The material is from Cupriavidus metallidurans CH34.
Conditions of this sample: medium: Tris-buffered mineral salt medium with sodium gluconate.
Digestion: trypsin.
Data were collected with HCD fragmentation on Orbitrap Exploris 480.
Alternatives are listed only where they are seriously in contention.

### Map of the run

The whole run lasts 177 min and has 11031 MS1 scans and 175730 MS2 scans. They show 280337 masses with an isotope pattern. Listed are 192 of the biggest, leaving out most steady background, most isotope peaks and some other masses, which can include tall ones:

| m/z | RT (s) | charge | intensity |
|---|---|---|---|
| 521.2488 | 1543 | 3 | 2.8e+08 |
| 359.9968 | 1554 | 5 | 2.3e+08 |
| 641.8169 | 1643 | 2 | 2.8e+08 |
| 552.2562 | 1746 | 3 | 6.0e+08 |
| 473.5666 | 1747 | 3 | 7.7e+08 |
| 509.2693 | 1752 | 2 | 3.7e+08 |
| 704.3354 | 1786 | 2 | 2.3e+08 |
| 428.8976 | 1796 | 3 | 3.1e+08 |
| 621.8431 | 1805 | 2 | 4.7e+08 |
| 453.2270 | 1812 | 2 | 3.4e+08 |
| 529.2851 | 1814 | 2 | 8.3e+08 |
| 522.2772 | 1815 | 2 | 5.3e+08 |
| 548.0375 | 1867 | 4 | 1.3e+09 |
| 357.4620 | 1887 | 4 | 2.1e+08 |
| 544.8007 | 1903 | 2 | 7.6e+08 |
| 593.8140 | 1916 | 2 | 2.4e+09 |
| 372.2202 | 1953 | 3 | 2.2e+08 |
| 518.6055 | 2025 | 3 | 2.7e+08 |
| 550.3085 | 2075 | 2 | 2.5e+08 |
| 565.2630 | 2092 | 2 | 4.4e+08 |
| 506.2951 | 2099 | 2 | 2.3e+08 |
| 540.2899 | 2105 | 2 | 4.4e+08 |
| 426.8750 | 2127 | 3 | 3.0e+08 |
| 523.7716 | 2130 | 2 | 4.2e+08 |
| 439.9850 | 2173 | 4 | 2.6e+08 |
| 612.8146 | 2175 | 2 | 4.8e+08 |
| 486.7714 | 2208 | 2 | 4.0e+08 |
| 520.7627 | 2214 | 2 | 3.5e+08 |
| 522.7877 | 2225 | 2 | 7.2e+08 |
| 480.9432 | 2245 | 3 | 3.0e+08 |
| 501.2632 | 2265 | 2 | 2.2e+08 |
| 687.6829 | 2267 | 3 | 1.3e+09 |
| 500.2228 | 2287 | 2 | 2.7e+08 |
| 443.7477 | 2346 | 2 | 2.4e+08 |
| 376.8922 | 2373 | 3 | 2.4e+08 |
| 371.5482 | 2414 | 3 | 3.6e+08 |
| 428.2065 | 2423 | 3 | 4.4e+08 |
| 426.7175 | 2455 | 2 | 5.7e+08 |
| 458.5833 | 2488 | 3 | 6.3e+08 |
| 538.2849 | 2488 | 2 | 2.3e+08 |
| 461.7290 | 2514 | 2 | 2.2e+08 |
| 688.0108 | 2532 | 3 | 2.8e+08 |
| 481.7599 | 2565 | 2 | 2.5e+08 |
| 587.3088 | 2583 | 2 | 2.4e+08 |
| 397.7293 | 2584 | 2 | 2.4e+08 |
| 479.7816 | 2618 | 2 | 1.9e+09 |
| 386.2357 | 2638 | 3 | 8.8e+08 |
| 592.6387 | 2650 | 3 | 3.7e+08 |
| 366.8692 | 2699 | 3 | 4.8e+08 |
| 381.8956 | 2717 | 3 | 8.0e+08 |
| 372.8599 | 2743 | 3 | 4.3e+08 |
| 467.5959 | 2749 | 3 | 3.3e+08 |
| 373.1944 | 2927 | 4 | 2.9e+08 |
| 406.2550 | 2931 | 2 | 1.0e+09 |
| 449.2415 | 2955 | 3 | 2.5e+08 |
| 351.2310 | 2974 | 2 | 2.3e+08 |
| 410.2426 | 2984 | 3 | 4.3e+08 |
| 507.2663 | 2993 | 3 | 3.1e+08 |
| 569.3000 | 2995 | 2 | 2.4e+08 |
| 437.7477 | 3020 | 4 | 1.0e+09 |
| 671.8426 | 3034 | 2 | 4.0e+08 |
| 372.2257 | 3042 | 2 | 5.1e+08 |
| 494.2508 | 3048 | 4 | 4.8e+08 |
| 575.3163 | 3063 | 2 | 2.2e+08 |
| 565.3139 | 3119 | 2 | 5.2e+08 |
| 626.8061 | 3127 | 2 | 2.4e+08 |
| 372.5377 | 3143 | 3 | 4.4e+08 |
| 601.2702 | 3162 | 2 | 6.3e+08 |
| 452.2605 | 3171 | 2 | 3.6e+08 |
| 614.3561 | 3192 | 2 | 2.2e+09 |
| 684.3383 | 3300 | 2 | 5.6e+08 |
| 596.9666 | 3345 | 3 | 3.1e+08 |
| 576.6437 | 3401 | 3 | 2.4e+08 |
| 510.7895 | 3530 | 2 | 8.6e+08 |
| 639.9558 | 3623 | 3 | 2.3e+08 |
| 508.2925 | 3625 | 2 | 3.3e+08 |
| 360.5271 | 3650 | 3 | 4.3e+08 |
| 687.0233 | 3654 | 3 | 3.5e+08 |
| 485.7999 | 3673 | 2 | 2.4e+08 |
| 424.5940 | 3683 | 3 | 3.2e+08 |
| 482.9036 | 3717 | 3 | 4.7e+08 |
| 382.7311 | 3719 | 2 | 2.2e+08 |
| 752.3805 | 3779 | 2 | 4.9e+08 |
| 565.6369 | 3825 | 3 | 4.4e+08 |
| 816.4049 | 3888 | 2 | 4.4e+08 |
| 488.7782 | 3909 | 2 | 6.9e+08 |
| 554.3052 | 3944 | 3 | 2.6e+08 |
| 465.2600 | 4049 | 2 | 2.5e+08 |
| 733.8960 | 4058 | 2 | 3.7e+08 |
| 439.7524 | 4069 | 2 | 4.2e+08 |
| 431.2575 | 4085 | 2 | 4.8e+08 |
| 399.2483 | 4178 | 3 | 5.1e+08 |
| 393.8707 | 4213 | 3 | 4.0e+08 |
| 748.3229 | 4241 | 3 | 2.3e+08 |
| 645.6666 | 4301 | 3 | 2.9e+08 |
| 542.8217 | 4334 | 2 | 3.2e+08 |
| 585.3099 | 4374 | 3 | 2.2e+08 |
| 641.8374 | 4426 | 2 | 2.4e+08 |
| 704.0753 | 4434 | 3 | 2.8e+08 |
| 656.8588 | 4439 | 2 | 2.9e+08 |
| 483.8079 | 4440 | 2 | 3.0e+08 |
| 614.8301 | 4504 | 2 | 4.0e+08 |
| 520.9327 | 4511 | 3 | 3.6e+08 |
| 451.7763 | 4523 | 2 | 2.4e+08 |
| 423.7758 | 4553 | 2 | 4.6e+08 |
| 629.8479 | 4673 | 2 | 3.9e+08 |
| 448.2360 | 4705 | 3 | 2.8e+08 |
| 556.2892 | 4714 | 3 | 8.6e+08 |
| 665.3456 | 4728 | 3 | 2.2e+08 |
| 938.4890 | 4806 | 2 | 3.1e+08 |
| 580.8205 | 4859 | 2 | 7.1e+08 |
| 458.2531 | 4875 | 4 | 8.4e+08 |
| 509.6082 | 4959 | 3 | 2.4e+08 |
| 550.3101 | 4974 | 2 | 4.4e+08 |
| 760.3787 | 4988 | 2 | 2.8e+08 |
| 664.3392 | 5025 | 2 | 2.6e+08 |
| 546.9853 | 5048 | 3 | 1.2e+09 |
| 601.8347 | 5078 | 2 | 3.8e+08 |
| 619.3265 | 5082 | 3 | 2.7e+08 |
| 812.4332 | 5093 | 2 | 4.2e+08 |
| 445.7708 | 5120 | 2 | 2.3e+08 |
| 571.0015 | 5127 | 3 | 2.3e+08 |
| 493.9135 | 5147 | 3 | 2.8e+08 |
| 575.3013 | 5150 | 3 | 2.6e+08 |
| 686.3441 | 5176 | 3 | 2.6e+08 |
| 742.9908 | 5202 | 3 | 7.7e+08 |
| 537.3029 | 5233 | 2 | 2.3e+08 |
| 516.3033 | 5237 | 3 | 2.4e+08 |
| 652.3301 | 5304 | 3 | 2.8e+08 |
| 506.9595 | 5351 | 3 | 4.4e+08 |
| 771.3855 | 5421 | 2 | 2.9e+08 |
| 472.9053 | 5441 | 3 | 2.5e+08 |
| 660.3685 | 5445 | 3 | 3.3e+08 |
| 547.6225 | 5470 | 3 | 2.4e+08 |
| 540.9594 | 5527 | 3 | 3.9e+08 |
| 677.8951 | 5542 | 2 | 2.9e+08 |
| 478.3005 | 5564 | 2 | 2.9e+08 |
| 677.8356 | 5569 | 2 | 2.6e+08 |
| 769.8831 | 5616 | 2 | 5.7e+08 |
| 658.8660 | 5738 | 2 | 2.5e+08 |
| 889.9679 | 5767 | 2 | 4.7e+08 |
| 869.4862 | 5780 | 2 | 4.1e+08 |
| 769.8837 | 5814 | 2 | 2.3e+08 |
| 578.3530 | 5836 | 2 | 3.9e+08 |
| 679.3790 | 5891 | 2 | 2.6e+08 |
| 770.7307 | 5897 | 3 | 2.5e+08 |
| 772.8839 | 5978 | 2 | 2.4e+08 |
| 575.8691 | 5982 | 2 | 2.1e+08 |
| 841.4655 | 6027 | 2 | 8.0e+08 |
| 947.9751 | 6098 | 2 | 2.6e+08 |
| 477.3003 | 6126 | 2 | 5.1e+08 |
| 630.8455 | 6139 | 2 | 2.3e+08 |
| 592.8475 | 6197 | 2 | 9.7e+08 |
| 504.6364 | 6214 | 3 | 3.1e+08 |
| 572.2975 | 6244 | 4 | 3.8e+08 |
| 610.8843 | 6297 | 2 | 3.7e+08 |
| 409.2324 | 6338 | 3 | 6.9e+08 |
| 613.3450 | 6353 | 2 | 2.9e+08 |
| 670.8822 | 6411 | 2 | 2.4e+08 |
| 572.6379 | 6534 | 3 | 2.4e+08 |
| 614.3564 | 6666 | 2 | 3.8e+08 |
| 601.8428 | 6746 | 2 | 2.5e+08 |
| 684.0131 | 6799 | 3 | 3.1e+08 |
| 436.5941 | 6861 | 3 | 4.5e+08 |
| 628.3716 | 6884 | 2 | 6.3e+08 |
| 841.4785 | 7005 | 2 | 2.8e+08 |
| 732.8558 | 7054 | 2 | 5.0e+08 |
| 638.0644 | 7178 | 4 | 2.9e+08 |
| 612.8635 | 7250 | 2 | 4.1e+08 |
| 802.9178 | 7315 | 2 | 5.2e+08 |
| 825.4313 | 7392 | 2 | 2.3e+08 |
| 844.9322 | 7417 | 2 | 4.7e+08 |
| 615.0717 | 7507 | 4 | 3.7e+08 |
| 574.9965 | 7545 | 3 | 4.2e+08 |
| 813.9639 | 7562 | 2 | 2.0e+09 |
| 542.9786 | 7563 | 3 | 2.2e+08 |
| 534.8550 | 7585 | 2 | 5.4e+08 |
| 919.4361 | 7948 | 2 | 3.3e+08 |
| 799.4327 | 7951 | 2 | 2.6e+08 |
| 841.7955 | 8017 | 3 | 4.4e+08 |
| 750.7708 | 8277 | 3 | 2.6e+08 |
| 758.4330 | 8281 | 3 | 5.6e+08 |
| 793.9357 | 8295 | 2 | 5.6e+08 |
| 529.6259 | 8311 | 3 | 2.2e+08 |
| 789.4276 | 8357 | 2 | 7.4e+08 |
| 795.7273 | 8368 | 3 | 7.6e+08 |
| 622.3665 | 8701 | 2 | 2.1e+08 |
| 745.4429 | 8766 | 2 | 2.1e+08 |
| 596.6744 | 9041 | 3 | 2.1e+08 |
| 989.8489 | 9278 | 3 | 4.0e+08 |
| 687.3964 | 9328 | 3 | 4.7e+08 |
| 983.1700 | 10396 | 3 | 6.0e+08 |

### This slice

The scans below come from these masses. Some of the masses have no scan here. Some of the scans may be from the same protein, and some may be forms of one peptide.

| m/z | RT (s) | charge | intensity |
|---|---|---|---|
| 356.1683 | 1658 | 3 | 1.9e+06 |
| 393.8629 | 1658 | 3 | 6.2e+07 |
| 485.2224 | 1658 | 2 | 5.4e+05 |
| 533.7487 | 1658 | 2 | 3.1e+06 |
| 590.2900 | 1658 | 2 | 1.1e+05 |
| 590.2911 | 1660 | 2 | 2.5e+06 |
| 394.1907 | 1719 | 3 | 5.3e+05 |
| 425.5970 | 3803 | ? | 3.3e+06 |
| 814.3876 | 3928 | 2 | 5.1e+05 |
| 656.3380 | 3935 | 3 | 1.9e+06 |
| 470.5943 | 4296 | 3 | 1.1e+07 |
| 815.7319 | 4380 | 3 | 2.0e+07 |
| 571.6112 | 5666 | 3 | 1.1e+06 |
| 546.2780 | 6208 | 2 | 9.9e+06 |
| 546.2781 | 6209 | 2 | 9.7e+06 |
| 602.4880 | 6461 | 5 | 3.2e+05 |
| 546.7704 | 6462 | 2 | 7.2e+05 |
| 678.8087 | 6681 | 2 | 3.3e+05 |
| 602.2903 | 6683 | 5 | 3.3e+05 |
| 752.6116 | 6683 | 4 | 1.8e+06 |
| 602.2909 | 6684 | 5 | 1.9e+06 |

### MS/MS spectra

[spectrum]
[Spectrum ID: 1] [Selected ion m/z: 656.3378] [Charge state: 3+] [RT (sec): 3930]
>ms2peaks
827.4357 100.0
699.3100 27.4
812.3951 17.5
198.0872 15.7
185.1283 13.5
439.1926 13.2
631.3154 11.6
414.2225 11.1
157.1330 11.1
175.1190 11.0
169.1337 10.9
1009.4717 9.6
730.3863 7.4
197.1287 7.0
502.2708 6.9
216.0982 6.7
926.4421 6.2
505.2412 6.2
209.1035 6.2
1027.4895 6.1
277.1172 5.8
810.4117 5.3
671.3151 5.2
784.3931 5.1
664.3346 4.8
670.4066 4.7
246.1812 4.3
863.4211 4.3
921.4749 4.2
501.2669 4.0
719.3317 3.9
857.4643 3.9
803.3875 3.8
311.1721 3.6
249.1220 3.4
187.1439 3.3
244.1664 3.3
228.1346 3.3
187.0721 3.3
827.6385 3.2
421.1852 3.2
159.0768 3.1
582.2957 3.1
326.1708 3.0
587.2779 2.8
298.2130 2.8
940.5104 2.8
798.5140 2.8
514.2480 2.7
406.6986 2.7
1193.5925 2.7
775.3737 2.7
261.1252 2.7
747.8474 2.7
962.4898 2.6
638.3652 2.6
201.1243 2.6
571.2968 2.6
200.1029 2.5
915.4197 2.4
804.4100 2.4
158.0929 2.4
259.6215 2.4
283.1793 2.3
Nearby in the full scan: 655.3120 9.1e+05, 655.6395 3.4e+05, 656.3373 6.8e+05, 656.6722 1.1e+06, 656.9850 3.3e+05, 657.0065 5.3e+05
Peak annotations: 175.12 [y1 +R], 502.27 [y4 +QQA], 631.32 [y5 +E], 730.39 [y6 +V], 827.44 [y7 +P], 414.22 [y7^2+], 940.51 [y8 +I], 209.10 [b2 +HA], 439.19 [b4 +ET], 699.31 [b6 +PY], 812.40 [b7 +I], 406.70 [b7^2+], 926.44 [b8 +N], 1027.49 [b9 +T], 514.25 [b9^2+], 158.09 [y1-17], 810.41 [y7-17], 421.19 [b4-18], 259.62 [b5-18^2+], 1009.47 [b9-18], 505.24 [b9-18^2+], 671.32 [a6], 169.13 [internal PV-28], 197.13 [internal PV], 198.09 [internal NT-18], 200.10 [internal QA], 216.10 [internal NT], 228.13 [internal IN], 261.13 [internal PY], 326.17 [internal PVE]
Putative IDs: {"HAETPYINTIPVEQQAR": "confident"}
From: Pyruvate dehydrogenase E1 component (aceE, Q1LP44)

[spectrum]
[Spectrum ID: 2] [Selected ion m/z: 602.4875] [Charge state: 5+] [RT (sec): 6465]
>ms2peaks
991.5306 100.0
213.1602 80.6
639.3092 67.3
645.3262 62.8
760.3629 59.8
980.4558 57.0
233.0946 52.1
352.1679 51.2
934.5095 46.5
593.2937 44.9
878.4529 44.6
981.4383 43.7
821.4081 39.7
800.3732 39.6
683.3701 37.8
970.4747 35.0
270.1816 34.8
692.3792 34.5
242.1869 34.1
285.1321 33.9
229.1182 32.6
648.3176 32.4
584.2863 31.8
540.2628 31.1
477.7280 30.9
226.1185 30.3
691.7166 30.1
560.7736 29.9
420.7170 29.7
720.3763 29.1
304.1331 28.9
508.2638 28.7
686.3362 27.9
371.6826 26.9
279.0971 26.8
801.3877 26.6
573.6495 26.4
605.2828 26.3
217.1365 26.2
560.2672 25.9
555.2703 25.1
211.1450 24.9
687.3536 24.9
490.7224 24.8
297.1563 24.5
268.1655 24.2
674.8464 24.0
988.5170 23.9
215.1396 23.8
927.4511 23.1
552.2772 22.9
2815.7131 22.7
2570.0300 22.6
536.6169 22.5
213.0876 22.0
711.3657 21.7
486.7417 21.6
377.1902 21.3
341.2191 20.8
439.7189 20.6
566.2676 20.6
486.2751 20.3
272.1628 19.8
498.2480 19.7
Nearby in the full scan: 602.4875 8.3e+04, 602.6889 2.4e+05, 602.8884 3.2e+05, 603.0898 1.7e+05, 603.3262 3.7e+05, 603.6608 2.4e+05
Peak annotations: 508.26 [y3 +FWR], 645.33 [y4 +H], 760.36 [y5 +N[+0.9840]], 980.46 [y7 +GY], 490.72 [y7^2+], 540.26 [y8^2+ +V], 566.27 [b6], 352.17 [b7^2+ +H], 648.32 [b13^2+], 927.45 [y16-18^2+], 486.74 [b10-18^2+], 560.27 [b11-18^2+], 639.31 [b13-18^2+], 560.77 [b11-18^2+ isotope]
Putative IDs: {"HTNVGGHISSFASAATLYDVGYN[+0.9840]HFWR": "fairly confident"}
From: Pyruvate dehydrogenase E1 component (aceE, Q1LP44)

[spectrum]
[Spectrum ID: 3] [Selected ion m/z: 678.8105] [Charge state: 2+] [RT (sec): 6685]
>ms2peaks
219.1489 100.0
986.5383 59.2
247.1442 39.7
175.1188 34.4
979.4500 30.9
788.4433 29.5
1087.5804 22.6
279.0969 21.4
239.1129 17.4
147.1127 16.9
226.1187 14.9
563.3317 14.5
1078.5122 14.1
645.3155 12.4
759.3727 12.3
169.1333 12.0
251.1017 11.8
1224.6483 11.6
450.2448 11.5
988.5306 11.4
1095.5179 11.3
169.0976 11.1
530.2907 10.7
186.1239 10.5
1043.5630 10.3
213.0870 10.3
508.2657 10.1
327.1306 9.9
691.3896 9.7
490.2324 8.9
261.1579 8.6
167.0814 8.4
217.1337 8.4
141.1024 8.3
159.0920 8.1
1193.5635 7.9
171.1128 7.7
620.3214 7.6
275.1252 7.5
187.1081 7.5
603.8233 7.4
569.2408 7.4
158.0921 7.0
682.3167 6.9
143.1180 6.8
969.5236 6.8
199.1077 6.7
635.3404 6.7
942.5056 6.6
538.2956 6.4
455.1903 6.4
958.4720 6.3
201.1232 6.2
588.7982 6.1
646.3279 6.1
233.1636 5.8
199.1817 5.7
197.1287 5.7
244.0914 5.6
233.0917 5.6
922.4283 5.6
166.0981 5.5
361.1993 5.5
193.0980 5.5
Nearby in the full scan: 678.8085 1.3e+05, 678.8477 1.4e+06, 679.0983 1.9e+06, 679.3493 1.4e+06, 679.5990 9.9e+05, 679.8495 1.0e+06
Peak annotations: 175.12 [y1 +R], 361.20 [y2 +W], 508.27 [y3 +F], 645.32 [y4 +H], 759.37 [y5 +N], 922.43 [y6 +Y], 979.45 [y7 +G], 490.23 [y7^2+], 1078.51 [y8 +V], 1193.56 [y9 +D], 279.10 [b2 +YD], 158.09 [y1-17], 251.10 [a2], 159.09 [imm W]
Putative IDs: {"YDVGYNHFWR": "confident"}
From: Pyruvate dehydrogenase E1 component (aceE, Q1LP44)

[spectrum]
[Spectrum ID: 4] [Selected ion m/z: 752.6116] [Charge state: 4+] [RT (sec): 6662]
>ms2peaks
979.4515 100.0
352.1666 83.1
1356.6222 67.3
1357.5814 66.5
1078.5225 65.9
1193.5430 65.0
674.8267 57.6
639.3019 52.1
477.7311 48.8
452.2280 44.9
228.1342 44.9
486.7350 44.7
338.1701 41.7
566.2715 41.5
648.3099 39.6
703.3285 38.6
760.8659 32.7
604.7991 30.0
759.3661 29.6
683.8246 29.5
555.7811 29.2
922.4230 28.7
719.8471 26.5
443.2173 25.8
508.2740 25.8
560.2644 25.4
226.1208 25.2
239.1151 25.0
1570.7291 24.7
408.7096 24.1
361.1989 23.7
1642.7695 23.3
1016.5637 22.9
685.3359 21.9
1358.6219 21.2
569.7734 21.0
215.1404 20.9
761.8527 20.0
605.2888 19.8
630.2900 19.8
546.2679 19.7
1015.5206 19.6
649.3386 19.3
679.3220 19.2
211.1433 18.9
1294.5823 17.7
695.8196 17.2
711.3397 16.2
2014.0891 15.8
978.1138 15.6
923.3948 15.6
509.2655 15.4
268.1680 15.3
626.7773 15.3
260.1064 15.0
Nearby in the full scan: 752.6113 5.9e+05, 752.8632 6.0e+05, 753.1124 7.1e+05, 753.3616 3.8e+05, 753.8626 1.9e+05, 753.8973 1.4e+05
Against scan 2, this peptide measures about 0.98 Da lighter. The peaks in common include scan 2's b6, b7^2+, b13^2+ and y3. Shifted by that mass: that scan's y5 to 759.37, y7 to 979.45.
Peak annotations: 361.20 [y2 +WR], 508.27 [y3 +F], 759.37 [y5 +NH], 922.42 [y6 +Y], 979.45 [y7 +G], 1078.52 [y8 +V], 1193.54 [y9 +D], 1356.62 [y10 +Y], 1570.73 [y12 +TL], 239.12 [b2 +HT], 452.23 [b4 +NV], 566.27 [b6 +GG], 703.33 [b7 +H], 352.17 [b7^2+], 408.71 [b8^2+ +I], 604.80 [b12^2+], 648.31 [b13^2+ +S], 683.82 [b14^2+ +A], 443.22 [b9-18^2+], 486.74 [b10-18^2+], 560.26 [b11-18^2+], 639.30 [b13-18^2+], 674.83 [b14-18^2+], 760.87 [b16-18^2+], 215.14 [internal TL]
Putative IDs: {"HTNVGGHISSFASAATLYDVGYNHFWR": "confident"}
From: Pyruvate dehydrogenase E1 component (aceE, Q1LP44)

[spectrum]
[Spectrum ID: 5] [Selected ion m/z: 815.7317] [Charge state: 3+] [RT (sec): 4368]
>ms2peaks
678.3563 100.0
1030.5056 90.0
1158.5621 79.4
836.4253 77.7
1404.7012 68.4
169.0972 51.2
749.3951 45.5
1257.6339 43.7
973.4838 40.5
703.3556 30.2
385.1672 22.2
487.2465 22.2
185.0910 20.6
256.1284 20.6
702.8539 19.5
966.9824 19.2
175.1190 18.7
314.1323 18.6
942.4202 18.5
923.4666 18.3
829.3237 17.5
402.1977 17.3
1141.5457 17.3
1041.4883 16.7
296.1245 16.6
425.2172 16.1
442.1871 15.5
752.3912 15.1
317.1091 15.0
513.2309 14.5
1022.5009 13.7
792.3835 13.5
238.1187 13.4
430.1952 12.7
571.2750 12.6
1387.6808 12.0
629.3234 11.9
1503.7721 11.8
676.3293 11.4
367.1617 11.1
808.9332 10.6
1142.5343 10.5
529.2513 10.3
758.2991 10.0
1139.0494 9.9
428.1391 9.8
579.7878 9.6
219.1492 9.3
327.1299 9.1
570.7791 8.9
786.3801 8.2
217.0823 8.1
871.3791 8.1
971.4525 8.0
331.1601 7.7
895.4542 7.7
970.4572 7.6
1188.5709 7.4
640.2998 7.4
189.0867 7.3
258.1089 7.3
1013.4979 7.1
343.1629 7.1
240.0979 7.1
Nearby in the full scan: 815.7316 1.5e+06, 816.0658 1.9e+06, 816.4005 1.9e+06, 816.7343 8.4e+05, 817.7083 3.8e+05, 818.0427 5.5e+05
Peak annotations: 175.12 [y1 +R], 425.22 [y3 +YS], 678.36 [y6 +PGV], 749.40 [y7 +A], 836.43 [y8 +S], 973.48 [y9 +H], 487.25 [y9^2+], 1030.51 [y10 +G], 1158.56 [y11 +Q], 579.79 [y11^2+], 1257.63 [y12 +V], 629.32 [y12^2+], 1404.70 [y13 +F], 702.85 [y13^2+], 1503.77 [y14 +V], 752.39 [y14^2+], 808.93 [y15^2+ +L], 923.47 [y18^2+ +GGD], 966.98 [y19^2+ +S], 1139.05 [y22^2+ +SEQ], 169.10 [b2 +AP], 256.13 [b3 +S], 385.17 [b4 +E], 513.23 [b5 +Q], 829.32 [b9], 942.42 [b10 +L], 1041.49 [b11 +V], 1141.55 [y11-17], 570.78 [y11-18^2+], 571.28 [y11-17^2+], 1387.68 [y13-17], 1022.50 [y20-17^2+], 238.12 [b3-18], 367.16 [b4-18], 185.09 [internal PS], 189.09 [internal SE-28], 217.08 [internal SE], 240.10 [internal EQ-18], 258.11 [internal EQ], 296.12 [internal PSE-18], 314.13 [internal PSE], 317.11 [internal SGGD], 343.16 [internal GGDL], 703.36 [y13^2+ isotope]
Putative IDs: {"APSEQSGGDLVFVQGHSAPGVYSR": "confident"}
From: Pyruvate dehydrogenase E1 component (aceE, Q1LP44)

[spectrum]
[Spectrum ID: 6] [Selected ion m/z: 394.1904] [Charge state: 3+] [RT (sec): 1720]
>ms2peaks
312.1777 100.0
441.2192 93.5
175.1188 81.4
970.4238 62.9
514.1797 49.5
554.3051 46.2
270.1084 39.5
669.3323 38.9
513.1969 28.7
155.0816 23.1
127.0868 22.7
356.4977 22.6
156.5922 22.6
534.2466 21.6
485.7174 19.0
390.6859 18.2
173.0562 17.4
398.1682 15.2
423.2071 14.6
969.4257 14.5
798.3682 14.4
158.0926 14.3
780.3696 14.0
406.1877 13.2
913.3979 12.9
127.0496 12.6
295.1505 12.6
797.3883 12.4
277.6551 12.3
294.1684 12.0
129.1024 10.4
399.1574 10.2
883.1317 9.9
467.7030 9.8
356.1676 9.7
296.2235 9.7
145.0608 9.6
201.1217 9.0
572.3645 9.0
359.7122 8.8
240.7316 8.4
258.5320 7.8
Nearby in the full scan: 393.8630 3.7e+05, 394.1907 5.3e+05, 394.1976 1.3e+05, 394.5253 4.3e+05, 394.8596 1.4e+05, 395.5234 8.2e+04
Peak annotations: 175.12 [y1 +R], 312.18 [y2 +H], 156.59 [y2^2+], 441.22 [y3 +E], 554.31 [y4 +I], 277.66 [y4^2+], 669.33 [y5 +D], 798.37 [y6 +Q[+0.9840]], 913.40 [y7 +D], 970.42 [y8 +G], 485.72 [y8^2+], 534.25 [y9^2+ +P], 356.50 [y9^3+], 158.09 [y1-17], 294.17 [y2-18], 295.15 [y2-17], 423.21 [y3-18], 780.37 [y6-18], 390.69 [y6-18^2+], 127.09 [internal PG-28], 145.06 [internal GD-28], 155.08 [internal PG], 173.06 [internal GD], 270.11 [internal PGD], 514.18 [internal PGDQ[+0.9840]D]
Putative IDs: {"IPGDQ[+0.9840]DIEHR": "fairly confident"}
From: Pyruvate dehydrogenase E1 component (aceE, Q1LP44)

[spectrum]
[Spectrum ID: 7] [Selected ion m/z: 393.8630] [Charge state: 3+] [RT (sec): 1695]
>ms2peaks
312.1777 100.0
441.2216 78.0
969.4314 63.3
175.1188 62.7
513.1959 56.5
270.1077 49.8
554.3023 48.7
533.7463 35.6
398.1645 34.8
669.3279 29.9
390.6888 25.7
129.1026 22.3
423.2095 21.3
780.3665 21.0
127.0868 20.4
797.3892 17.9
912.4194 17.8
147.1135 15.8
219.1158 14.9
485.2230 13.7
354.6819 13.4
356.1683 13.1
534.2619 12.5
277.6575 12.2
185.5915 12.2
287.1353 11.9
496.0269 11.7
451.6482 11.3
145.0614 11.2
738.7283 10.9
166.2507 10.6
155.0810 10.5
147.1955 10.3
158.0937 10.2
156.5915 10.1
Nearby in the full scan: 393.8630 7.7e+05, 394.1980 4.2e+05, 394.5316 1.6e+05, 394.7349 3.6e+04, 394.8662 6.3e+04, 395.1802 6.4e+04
Against scan 6, this peptide measures about 0.98 Da lighter. Recurring here: that scan's y1, y2, y2^2+, y3, y4, y4^2+ and y5. Moved by the same mass, divided by the ion's charge: scan 6's y6 to 797.39, y7 to 912.42, y8 to 969.43, y8^2+ to 485.22, y9^2+ to 533.75.
Peak annotations: 175.12 [y1 +R], 312.18 [y2 +H], 156.59 [y2^2+], 441.22 [y3 +E], 554.30 [y4 +I], 277.66 [y4^2+], 669.33 [y5 +D], 797.39 [y6 +Q], 912.42 [y7 +D], 969.43 [y8 +G], 485.22 [y8^2+], 533.75 [y9^2+ +P], 356.17 [y9^3+], 158.09 [y1-17], 423.21 [y3-18], 780.37 [y6-17], 390.69 [y6-17^2+], 127.09 [internal PG-28], 155.08 [internal PG], 270.11 [internal PGD], 398.16 [internal PGDQ], 513.20 [internal PGDQD]
Putative IDs: {"IPGDQDIEHR": "confident"}
From: Pyruvate dehydrogenase E1 component (aceE, Q1LP44)

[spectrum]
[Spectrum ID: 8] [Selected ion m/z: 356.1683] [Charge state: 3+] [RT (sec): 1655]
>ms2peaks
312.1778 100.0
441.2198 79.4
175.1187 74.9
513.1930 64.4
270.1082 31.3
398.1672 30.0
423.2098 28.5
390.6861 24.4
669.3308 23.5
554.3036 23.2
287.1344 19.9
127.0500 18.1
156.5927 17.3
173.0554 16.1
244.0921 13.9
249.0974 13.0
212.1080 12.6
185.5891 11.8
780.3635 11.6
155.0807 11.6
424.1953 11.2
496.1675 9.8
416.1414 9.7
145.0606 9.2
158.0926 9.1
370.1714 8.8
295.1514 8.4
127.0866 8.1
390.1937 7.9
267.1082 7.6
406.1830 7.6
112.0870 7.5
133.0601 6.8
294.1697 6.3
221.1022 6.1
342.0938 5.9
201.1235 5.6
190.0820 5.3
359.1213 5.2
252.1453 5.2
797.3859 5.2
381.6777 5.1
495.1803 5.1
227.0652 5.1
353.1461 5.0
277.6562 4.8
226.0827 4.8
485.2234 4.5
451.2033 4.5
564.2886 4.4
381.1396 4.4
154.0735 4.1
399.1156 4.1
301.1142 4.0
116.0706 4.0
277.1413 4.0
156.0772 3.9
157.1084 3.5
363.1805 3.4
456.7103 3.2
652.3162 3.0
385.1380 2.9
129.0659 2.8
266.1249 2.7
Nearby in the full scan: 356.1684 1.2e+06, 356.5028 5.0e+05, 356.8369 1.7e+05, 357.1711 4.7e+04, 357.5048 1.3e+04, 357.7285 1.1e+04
Relative to scan 7, this peptide measures about 113.08 Da lighter. The two peak together, so the shorter may have broken off the longer in the ion source. The peaks in common include scan 7's y2, y2^2+, y3, y4, y4^2+, y5, y6 and y8^2+.
Peak annotations: 175.12 [y1 +R], 312.18 [y2 +H], 156.59 [y2^2+], 441.22 [y3 +E], 554.30 [y4 +I], 277.66 [y4^2+], 669.33 [y5 +D], 797.39 [y6 +Q], 456.71 [y7^2+ +D], 485.22 [y8^2+ +G], 155.08 [b2 +PG], 270.11 [b3 +D], 398.17 [b4 +Q], 513.19 [b5 +D], 157.11 [y1-18], 158.09 [y1-17], 294.17 [y2-18], 295.15 [y2-17], 423.21 [y3-18], 424.20 [y3-17], 212.11 [y3-18^2+], 780.36 [y6-17], 390.19 [y6-18^2+], 390.69 [y6-17^2+], 381.14 [b4-17], 495.18 [b5-18], 496.17 [b5-17], 127.09 [a2], 370.17 [a4], 145.06 [internal GD-28], 173.06 [internal GD], 244.09 [internal DQ], 249.10 [internal EH-18], 267.11 [internal EH], 301.11 [internal GDQ], 359.12 [internal DQD], 416.14 [internal GDQD], 112.09 [imm R-17]
Putative IDs: {"PGDQDIEHR": "confident"}
From: Pyruvate dehydrogenase E1 component (aceE, Q1LP44)

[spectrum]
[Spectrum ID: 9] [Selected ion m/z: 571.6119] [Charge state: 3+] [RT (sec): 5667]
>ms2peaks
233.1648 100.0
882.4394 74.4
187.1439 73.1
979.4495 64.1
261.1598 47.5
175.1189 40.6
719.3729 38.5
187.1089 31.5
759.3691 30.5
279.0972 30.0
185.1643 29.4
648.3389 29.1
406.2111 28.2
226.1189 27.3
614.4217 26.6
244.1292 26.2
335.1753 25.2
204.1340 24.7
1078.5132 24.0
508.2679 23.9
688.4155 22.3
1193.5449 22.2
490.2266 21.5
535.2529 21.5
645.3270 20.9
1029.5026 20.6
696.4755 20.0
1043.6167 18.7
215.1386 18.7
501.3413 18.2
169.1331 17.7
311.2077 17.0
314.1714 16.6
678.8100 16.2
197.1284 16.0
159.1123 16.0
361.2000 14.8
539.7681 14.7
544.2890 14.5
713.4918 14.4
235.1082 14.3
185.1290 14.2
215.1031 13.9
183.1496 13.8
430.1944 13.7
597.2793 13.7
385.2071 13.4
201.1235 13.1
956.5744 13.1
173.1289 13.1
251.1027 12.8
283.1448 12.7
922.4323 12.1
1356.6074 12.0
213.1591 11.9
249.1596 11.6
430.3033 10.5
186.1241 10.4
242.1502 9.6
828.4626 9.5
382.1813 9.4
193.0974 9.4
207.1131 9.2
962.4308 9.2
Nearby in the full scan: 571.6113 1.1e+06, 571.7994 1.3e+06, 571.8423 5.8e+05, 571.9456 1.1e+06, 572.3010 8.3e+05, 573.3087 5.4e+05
Compared with scan 3, this peptide measures about 356.21 Da heavier. The peaks in common include that scan's y3, y4, y5, y6, y7, y7^2+, y8 and y9.
Peak annotations: 175.12 [y1 +R], 361.20 [y2 +W], 508.27 [y3 +F], 645.33 [y4 +H], 759.37 [y5 +N], 922.43 [y6 +Y], 979.45 [y7 +G], 490.23 [y7^2+], 1078.51 [y8 +V], 539.77 [y8^2+], 1193.54 [y9 +D], 597.28 [y9^2+], 1356.61 [y10 +Y], 678.81 [y10^2+], 244.13 [b3 +AAT], 962.43 [y7-17], 226.12 [b3-18]
Putative IDs: {"AATLYDVGYNHFWR": "confident"}
From: Pyruvate dehydrogenase E1 component (aceE, Q1LP44)

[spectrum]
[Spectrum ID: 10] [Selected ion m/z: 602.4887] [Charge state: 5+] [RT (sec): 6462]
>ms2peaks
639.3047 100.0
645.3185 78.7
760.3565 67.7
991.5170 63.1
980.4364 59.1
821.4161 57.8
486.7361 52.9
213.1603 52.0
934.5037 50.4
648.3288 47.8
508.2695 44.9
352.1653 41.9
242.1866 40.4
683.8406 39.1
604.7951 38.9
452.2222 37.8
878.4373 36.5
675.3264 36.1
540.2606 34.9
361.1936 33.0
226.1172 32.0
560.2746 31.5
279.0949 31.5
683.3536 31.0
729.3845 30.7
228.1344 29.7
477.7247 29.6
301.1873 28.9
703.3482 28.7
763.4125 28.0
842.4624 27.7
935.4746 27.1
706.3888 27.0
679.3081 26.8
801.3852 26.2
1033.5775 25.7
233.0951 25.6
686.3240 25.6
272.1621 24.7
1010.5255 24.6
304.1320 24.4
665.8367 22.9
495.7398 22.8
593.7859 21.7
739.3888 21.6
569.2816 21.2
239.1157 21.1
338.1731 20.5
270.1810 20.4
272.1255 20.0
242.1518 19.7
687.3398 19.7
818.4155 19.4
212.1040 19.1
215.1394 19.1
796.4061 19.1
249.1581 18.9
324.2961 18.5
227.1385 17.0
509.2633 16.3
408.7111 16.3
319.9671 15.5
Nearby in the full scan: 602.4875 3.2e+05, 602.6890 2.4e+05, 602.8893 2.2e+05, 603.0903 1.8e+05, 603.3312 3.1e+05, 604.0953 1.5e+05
The same precursor as scan 2 and at about the same time. The peaks in common include that scan's b7^2+, y3, y4, y5, y7 and y8^2+.
Peak annotations: 361.19 [y2 +WR], 508.27 [y3 +F], 645.32 [y4 +H], 760.36 [y5 +N[+0.9840]], 980.44 [y7 +GY], 540.26 [y8^2+ +V], 679.31 [y10^2+ +YD], 239.12 [b2 +HT], 452.22 [b4 +NV], 352.17 [b7^2+ +GGH], 408.71 [b8^2+ +I], 495.74 [b10^2+ +SS], 569.28 [b11^2+ +F], 604.80 [b12^2+ +A], 683.84 [b14^2+ +SA], 486.74 [b10-18^2+], 560.27 [b11-18^2+], 639.30 [b13-18^2+], 675.33 [b14-17^2+], 215.14 [internal TL], 272.13 [internal DVG]
Putative IDs: {"HTNVGGHISSFASAATLYDVGYN[+0.9840]HFWR": "confident"}
From: Pyruvate dehydrogenase E1 component (aceE, Q1LP44)

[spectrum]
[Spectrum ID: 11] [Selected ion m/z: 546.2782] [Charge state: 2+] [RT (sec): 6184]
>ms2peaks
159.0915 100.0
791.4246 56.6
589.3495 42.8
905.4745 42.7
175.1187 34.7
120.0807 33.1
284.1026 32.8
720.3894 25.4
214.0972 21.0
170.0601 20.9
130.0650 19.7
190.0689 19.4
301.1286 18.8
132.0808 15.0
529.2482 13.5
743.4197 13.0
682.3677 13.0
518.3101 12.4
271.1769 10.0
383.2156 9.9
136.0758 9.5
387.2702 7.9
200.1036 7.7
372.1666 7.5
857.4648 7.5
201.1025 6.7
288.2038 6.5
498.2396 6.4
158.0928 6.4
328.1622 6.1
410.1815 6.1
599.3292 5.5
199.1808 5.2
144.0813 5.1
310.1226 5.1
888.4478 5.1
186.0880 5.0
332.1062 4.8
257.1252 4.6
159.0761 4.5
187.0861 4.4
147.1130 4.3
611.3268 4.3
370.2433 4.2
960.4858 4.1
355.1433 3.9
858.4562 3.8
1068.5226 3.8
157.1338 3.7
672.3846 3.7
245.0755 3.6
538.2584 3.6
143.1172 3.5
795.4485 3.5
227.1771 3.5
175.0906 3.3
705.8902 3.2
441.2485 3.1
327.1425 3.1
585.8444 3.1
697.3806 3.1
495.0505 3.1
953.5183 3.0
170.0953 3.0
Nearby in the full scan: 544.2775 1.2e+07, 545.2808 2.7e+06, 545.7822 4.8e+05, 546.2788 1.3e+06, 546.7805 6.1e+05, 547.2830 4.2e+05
Peak annotations: 175.12 [y1 +R], 288.20 [y2 +L], 387.27 [y3 +V], 518.31 [y4 +M], 589.35 [y5 +A], 720.39 [y6 +M], 791.42 [y7 +A], 905.47 [y8 +N], 301.13 [b2 +WN], 372.17 [b3 +A], 158.09 [y1-17], 271.18 [y2-17], 370.24 [y3-17], 888.45 [y8-17], 284.10 [b2-17], 355.14 [b3-17], 186.09 [internal NA], 159.09 [imm W]
Putative IDs: {"WNAMAMVLR": "confident"}
From: Pyruvate dehydrogenase E1 component (aceE, Q1LP44)

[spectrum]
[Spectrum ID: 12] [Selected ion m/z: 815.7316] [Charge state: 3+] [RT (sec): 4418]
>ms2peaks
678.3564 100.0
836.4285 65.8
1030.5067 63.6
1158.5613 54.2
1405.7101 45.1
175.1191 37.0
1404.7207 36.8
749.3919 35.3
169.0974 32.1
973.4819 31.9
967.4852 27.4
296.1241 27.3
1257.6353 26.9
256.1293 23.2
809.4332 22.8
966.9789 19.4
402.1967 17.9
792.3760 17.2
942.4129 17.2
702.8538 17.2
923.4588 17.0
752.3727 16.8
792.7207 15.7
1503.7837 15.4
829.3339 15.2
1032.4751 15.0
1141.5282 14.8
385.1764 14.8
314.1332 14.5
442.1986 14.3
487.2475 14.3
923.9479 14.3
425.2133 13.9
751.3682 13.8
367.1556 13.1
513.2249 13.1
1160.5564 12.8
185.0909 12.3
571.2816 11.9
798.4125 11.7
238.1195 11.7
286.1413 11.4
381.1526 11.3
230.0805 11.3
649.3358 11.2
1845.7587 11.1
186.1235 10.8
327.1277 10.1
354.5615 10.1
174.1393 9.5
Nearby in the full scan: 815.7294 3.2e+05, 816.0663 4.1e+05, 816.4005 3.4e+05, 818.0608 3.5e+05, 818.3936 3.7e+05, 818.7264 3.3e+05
The same precursor as scan 5. Shared peaks include that scan's y10, y11, y12, y13, y13^2+, y14, y18^2+ and y19^2+.
Peak annotations: 175.12 [y1 +R], 425.21 [y3 +YS], 678.36 [y6 +PGV], 749.39 [y7 +A], 836.43 [y8 +S], 973.48 [y9 +H], 487.25 [y9^2+], 1030.51 [y10 +G], 1158.56 [y11 +Q], 1257.64 [y12 +V], 1404.72 [y13 +F], 702.85 [y13^2+], 1503.78 [y14 +V], 923.46 [y18^2+], 966.98 [y19^2+ +S], 169.10 [b2 +AP], 256.13 [b3 +S], 385.18 [b4 +E], 513.22 [b5 +Q], 829.33 [b9], 942.41 [b10 +L], 1141.53 [y11-17], 571.28 [y11-17^2+], 238.12 [b3-18], 367.16 [b4-18], 923.95 [b19-18^2+], 185.09 [internal PS], 286.14 [internal GDL], 296.12 [internal PSE-18], 314.13 [internal PSE], 967.49 [y19^2+ isotope]
Putative IDs: {"APSEQSGGDLVFVQGHSAPGVYSR": "confident"}
From: Pyruvate dehydrogenase E1 component (aceE, Q1LP44)

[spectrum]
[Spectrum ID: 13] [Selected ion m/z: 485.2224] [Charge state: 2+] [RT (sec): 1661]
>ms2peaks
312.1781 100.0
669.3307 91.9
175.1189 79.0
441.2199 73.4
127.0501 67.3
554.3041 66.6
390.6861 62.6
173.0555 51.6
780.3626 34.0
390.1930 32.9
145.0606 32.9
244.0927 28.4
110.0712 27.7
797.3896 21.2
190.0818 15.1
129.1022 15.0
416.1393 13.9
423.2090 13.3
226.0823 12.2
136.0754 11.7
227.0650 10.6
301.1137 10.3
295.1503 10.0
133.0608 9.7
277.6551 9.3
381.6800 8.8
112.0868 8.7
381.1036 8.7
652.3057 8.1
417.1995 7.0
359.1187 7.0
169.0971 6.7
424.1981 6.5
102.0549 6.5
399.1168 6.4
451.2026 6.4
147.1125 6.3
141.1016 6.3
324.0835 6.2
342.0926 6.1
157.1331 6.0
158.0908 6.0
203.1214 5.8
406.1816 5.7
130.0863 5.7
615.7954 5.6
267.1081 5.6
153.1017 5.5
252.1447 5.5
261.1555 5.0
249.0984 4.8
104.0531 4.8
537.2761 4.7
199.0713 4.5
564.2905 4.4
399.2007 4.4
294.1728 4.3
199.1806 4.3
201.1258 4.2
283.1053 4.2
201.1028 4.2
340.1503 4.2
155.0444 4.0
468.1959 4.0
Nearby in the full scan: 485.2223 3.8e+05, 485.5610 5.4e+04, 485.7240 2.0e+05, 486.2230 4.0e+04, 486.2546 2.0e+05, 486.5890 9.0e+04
Relative to scan 8, this peptide measures about 97.05 Da lighter. The two peak together, so the shorter may have broken off the longer in the ion source. Shared peaks include scan 8's y1, y2, y3, y4, y4^2+, y5 and y6. Moved by the same mass: scan 8's b3 to 173.06 (b2 here), b4 to 301.11 (b3 here), b5 to 416.14 (b4 here).
Peak annotations: 175.12 [y1 +R], 312.18 [y2 +H], 441.22 [y3 +E], 554.30 [y4 +I], 277.66 [y4^2+], 669.33 [y5 +D], 797.39 [y6 +Q], 399.20 [y6^2+], 173.06 [b2 +GD], 301.11 [b3 +Q], 416.14 [b4 +D], 158.09 [y1-17], 295.15 [y2-17], 423.21 [y3-18], 424.20 [y3-17], 537.28 [y4-17], 652.31 [y5-17], 780.36 [y6-17], 390.19 [y6-18^2+], 390.69 [y6-17^2+], 155.04 [b2-18], 283.11 [b3-18], 399.12 [b4-17], 145.06 [a2], 244.09 [internal DQ], 249.10 [internal EH-18], 267.11 [internal EH], 359.12 [internal DQD], 102.05 [imm E], 110.07 [imm H], 112.09 [imm R-17]
Putative IDs: {"GDQDIEHR": "confident"}
From: Pyruvate dehydrogenase E1 component (aceE, Q1LP44)

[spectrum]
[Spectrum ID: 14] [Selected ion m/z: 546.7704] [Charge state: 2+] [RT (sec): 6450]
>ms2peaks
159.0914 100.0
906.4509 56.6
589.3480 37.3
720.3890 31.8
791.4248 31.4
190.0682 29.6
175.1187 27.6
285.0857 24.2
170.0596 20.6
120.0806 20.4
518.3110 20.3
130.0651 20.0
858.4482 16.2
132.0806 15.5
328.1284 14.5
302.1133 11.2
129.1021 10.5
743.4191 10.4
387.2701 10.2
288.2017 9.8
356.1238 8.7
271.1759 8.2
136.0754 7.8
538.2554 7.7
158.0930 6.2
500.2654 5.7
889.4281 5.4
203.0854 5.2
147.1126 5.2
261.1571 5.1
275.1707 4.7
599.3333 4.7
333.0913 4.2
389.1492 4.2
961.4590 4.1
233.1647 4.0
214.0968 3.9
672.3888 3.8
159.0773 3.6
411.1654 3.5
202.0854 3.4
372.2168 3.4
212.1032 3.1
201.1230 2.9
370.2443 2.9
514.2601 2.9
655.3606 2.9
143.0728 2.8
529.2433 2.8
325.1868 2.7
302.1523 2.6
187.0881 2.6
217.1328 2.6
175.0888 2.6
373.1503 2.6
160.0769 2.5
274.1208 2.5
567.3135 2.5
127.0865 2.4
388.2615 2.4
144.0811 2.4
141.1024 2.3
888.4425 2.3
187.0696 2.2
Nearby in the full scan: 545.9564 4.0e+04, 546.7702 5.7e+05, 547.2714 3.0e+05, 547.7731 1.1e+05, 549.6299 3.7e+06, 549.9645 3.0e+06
Against scan 11, this peptide measures about 0.98 Da heavier. Shared peaks include that scan's y1, y2, y3, y4, y5, y6 and y7. Shifted by that mass: scan 11's b2 to 302.11, b3 to 373.15, y8 to 906.45.
Peak annotations: 175.12 [y1 +R], 288.20 [y2 +L], 387.27 [y3 +V], 518.31 [y4 +M], 589.35 [y5 +A], 720.39 [y6 +M], 791.42 [y7 +A], 906.45 [y8 +N[+0.9840]], 302.11 [b2 +WN[+0.9840]], 373.15 [b3 +A], 158.09 [y1-17], 271.18 [y2-17], 370.24 [y3-17], 889.43 [y8-17], 285.09 [b2-17], 356.12 [b3-17], 274.12 [a2], 538.26 [prec-17^2+], 159.08 [internal N[+0.9840]A-28], 175.09 [internal AM-28], 187.07 [internal N[+0.9840]A], 203.09 [internal AM], 302.15 [internal AMV], 389.15 [internal N[+0.9840]AMA], 159.09 [imm W]
Putative IDs: {"WN[+0.9840]AMAMVLR": "confident"}
From: Pyruvate dehydrogenase E1 component (aceE, Q1LP44)

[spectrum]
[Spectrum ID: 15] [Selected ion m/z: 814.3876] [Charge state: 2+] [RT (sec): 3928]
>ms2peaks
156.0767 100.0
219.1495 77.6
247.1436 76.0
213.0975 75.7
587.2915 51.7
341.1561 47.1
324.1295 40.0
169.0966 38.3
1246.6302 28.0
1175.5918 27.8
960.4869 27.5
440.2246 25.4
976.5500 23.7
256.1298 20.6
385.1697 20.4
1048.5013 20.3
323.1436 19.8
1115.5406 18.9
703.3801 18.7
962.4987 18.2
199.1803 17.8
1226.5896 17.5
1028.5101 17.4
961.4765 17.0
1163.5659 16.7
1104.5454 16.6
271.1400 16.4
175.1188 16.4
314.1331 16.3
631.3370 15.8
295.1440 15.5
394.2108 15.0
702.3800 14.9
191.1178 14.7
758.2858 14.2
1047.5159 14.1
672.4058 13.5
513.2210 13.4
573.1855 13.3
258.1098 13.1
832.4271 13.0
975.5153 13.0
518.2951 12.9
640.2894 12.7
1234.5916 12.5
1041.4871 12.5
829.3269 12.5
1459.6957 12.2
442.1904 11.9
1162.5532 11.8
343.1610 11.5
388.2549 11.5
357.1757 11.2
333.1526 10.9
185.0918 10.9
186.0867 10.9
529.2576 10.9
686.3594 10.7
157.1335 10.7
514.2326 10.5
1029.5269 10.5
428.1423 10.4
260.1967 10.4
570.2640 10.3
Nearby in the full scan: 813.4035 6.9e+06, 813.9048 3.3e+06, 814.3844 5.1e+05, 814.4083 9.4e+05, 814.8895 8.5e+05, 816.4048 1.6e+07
Relative to scan 12, the neutral mass is about 817.41 Da lighter. Shared peaks include scan 12's b2, b3, b4, b5 and b9. Moved by the same mass: scan 12's y10 to 213.10 (y2 here), y11 to 341.16 (y3 here), y12 to 440.22 (y4 here), y14 to 686.36 (y6 here).
Peak annotations: 156.08 [y1 +H], 213.10 [y2 +G], 341.16 [y3 +Q], 440.22 [y4 +V], 587.29 [y5 +F], 686.36 [y6 +V], 1028.51 [y10], 1115.54 [y11 +S], 1459.70 [y14 +SEQ], 169.10 [b2 +AP], 256.13 [b3 +S], 385.17 [b4 +E], 513.22 [b5 +Q], 829.33 [b9], 1041.49 [b11 +LV], 323.14 [y3-18], 324.13 [y3-17], 570.26 [y5-17], 1226.59 [y12-17], 357.18 [a4], 185.09 [internal PS], 186.09 [internal QG], 219.15 [internal VF-28], 247.14 [internal VF], 258.11 [internal EQ], 314.13 [internal PSE], 343.16 [internal GGDL], 442.19 [internal PSEQ]
Putative IDs: {"APSEQSGGDLVFVQGH": "confident"}
From: Pyruvate dehydrogenase E1 component (aceE, Q1LP44)

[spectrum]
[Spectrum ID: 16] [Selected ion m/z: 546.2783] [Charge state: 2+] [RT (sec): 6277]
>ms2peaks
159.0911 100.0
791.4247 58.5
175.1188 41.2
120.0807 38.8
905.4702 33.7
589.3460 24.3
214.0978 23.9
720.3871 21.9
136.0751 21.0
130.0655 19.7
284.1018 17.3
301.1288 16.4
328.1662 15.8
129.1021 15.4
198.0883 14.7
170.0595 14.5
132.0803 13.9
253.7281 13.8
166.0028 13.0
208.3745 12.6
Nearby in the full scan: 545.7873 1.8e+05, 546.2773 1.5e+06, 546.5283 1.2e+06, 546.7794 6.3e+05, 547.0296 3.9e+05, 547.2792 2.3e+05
Same precursor as scan 11, but 2 min later. Recurring here: that scan's b2, y1, y5, y6, y7 and y8.
Peak annotations: 175.12 [y1 +R], 589.35 [y5], 720.39 [y6 +M], 791.42 [y7 +A], 905.47 [y8 +N], 301.13 [b2 +WN], 284.10 [b2-17], 159.09 [imm W]
Putative IDs: {"WNAMAMVLR": "confident"}
From: Pyruvate dehydrogenase E1 component (aceE, Q1LP44)

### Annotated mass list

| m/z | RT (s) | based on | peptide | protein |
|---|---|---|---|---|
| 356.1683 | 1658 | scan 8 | PGDQDIEHR | aceE |
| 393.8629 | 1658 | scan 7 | IPGDQDIEHR | aceE |
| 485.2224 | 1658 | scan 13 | GDQDIEHR | aceE |
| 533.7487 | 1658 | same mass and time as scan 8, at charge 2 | PGDQDIEHR | aceE |
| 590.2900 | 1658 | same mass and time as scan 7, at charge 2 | IPGDQDIEHR | aceE |
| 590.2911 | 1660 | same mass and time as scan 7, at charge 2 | IPGDQDIEHR | aceE |
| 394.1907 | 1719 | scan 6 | IPGDQ[+0.9840]DIEHR | aceE |
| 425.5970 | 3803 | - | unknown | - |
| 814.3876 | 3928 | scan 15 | APSEQSGGDLVFVQGH | aceE |
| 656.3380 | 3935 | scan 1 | HAETPYINTIPVEQQAR | aceE |
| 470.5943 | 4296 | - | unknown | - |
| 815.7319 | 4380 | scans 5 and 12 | APSEQSGGDLVFVQGHSAPGVYSR | aceE |
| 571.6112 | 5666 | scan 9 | AATLYDVGYNHFWR | aceE |
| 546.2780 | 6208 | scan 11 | WNAMAMVLR | aceE |
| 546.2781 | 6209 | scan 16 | WNAMAMVLR | aceE |
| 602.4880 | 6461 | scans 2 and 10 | HTNVGGHISSFASAATLYDVGYN[+0.9840]HFWR | aceE |
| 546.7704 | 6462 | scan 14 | WN[+0.9840]AMAMVLR | aceE |
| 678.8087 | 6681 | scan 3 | YDVGYNHFWR | aceE |
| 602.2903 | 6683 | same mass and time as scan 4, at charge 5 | HTNVGGHISSFASAATLYDVGYNHFWR | aceE |
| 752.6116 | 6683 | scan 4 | HTNVGGHISSFASAATLYDVGYNHFWR | aceE |
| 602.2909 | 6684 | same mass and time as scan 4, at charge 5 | HTNVGGHISSFASAATLYDVGYNHFWR | aceE |

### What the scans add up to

- Scans 1, 2, 3, 4, 5, 6, 7, 8, 9, 10, 11, 12, 13, 14, 15 and 16: 10 peptides of Pyruvate dehydrogenase E1 component (aceE, Q1LP44). These scans cover residues 62-88, 95-103 and 107-157 of its 895 residues.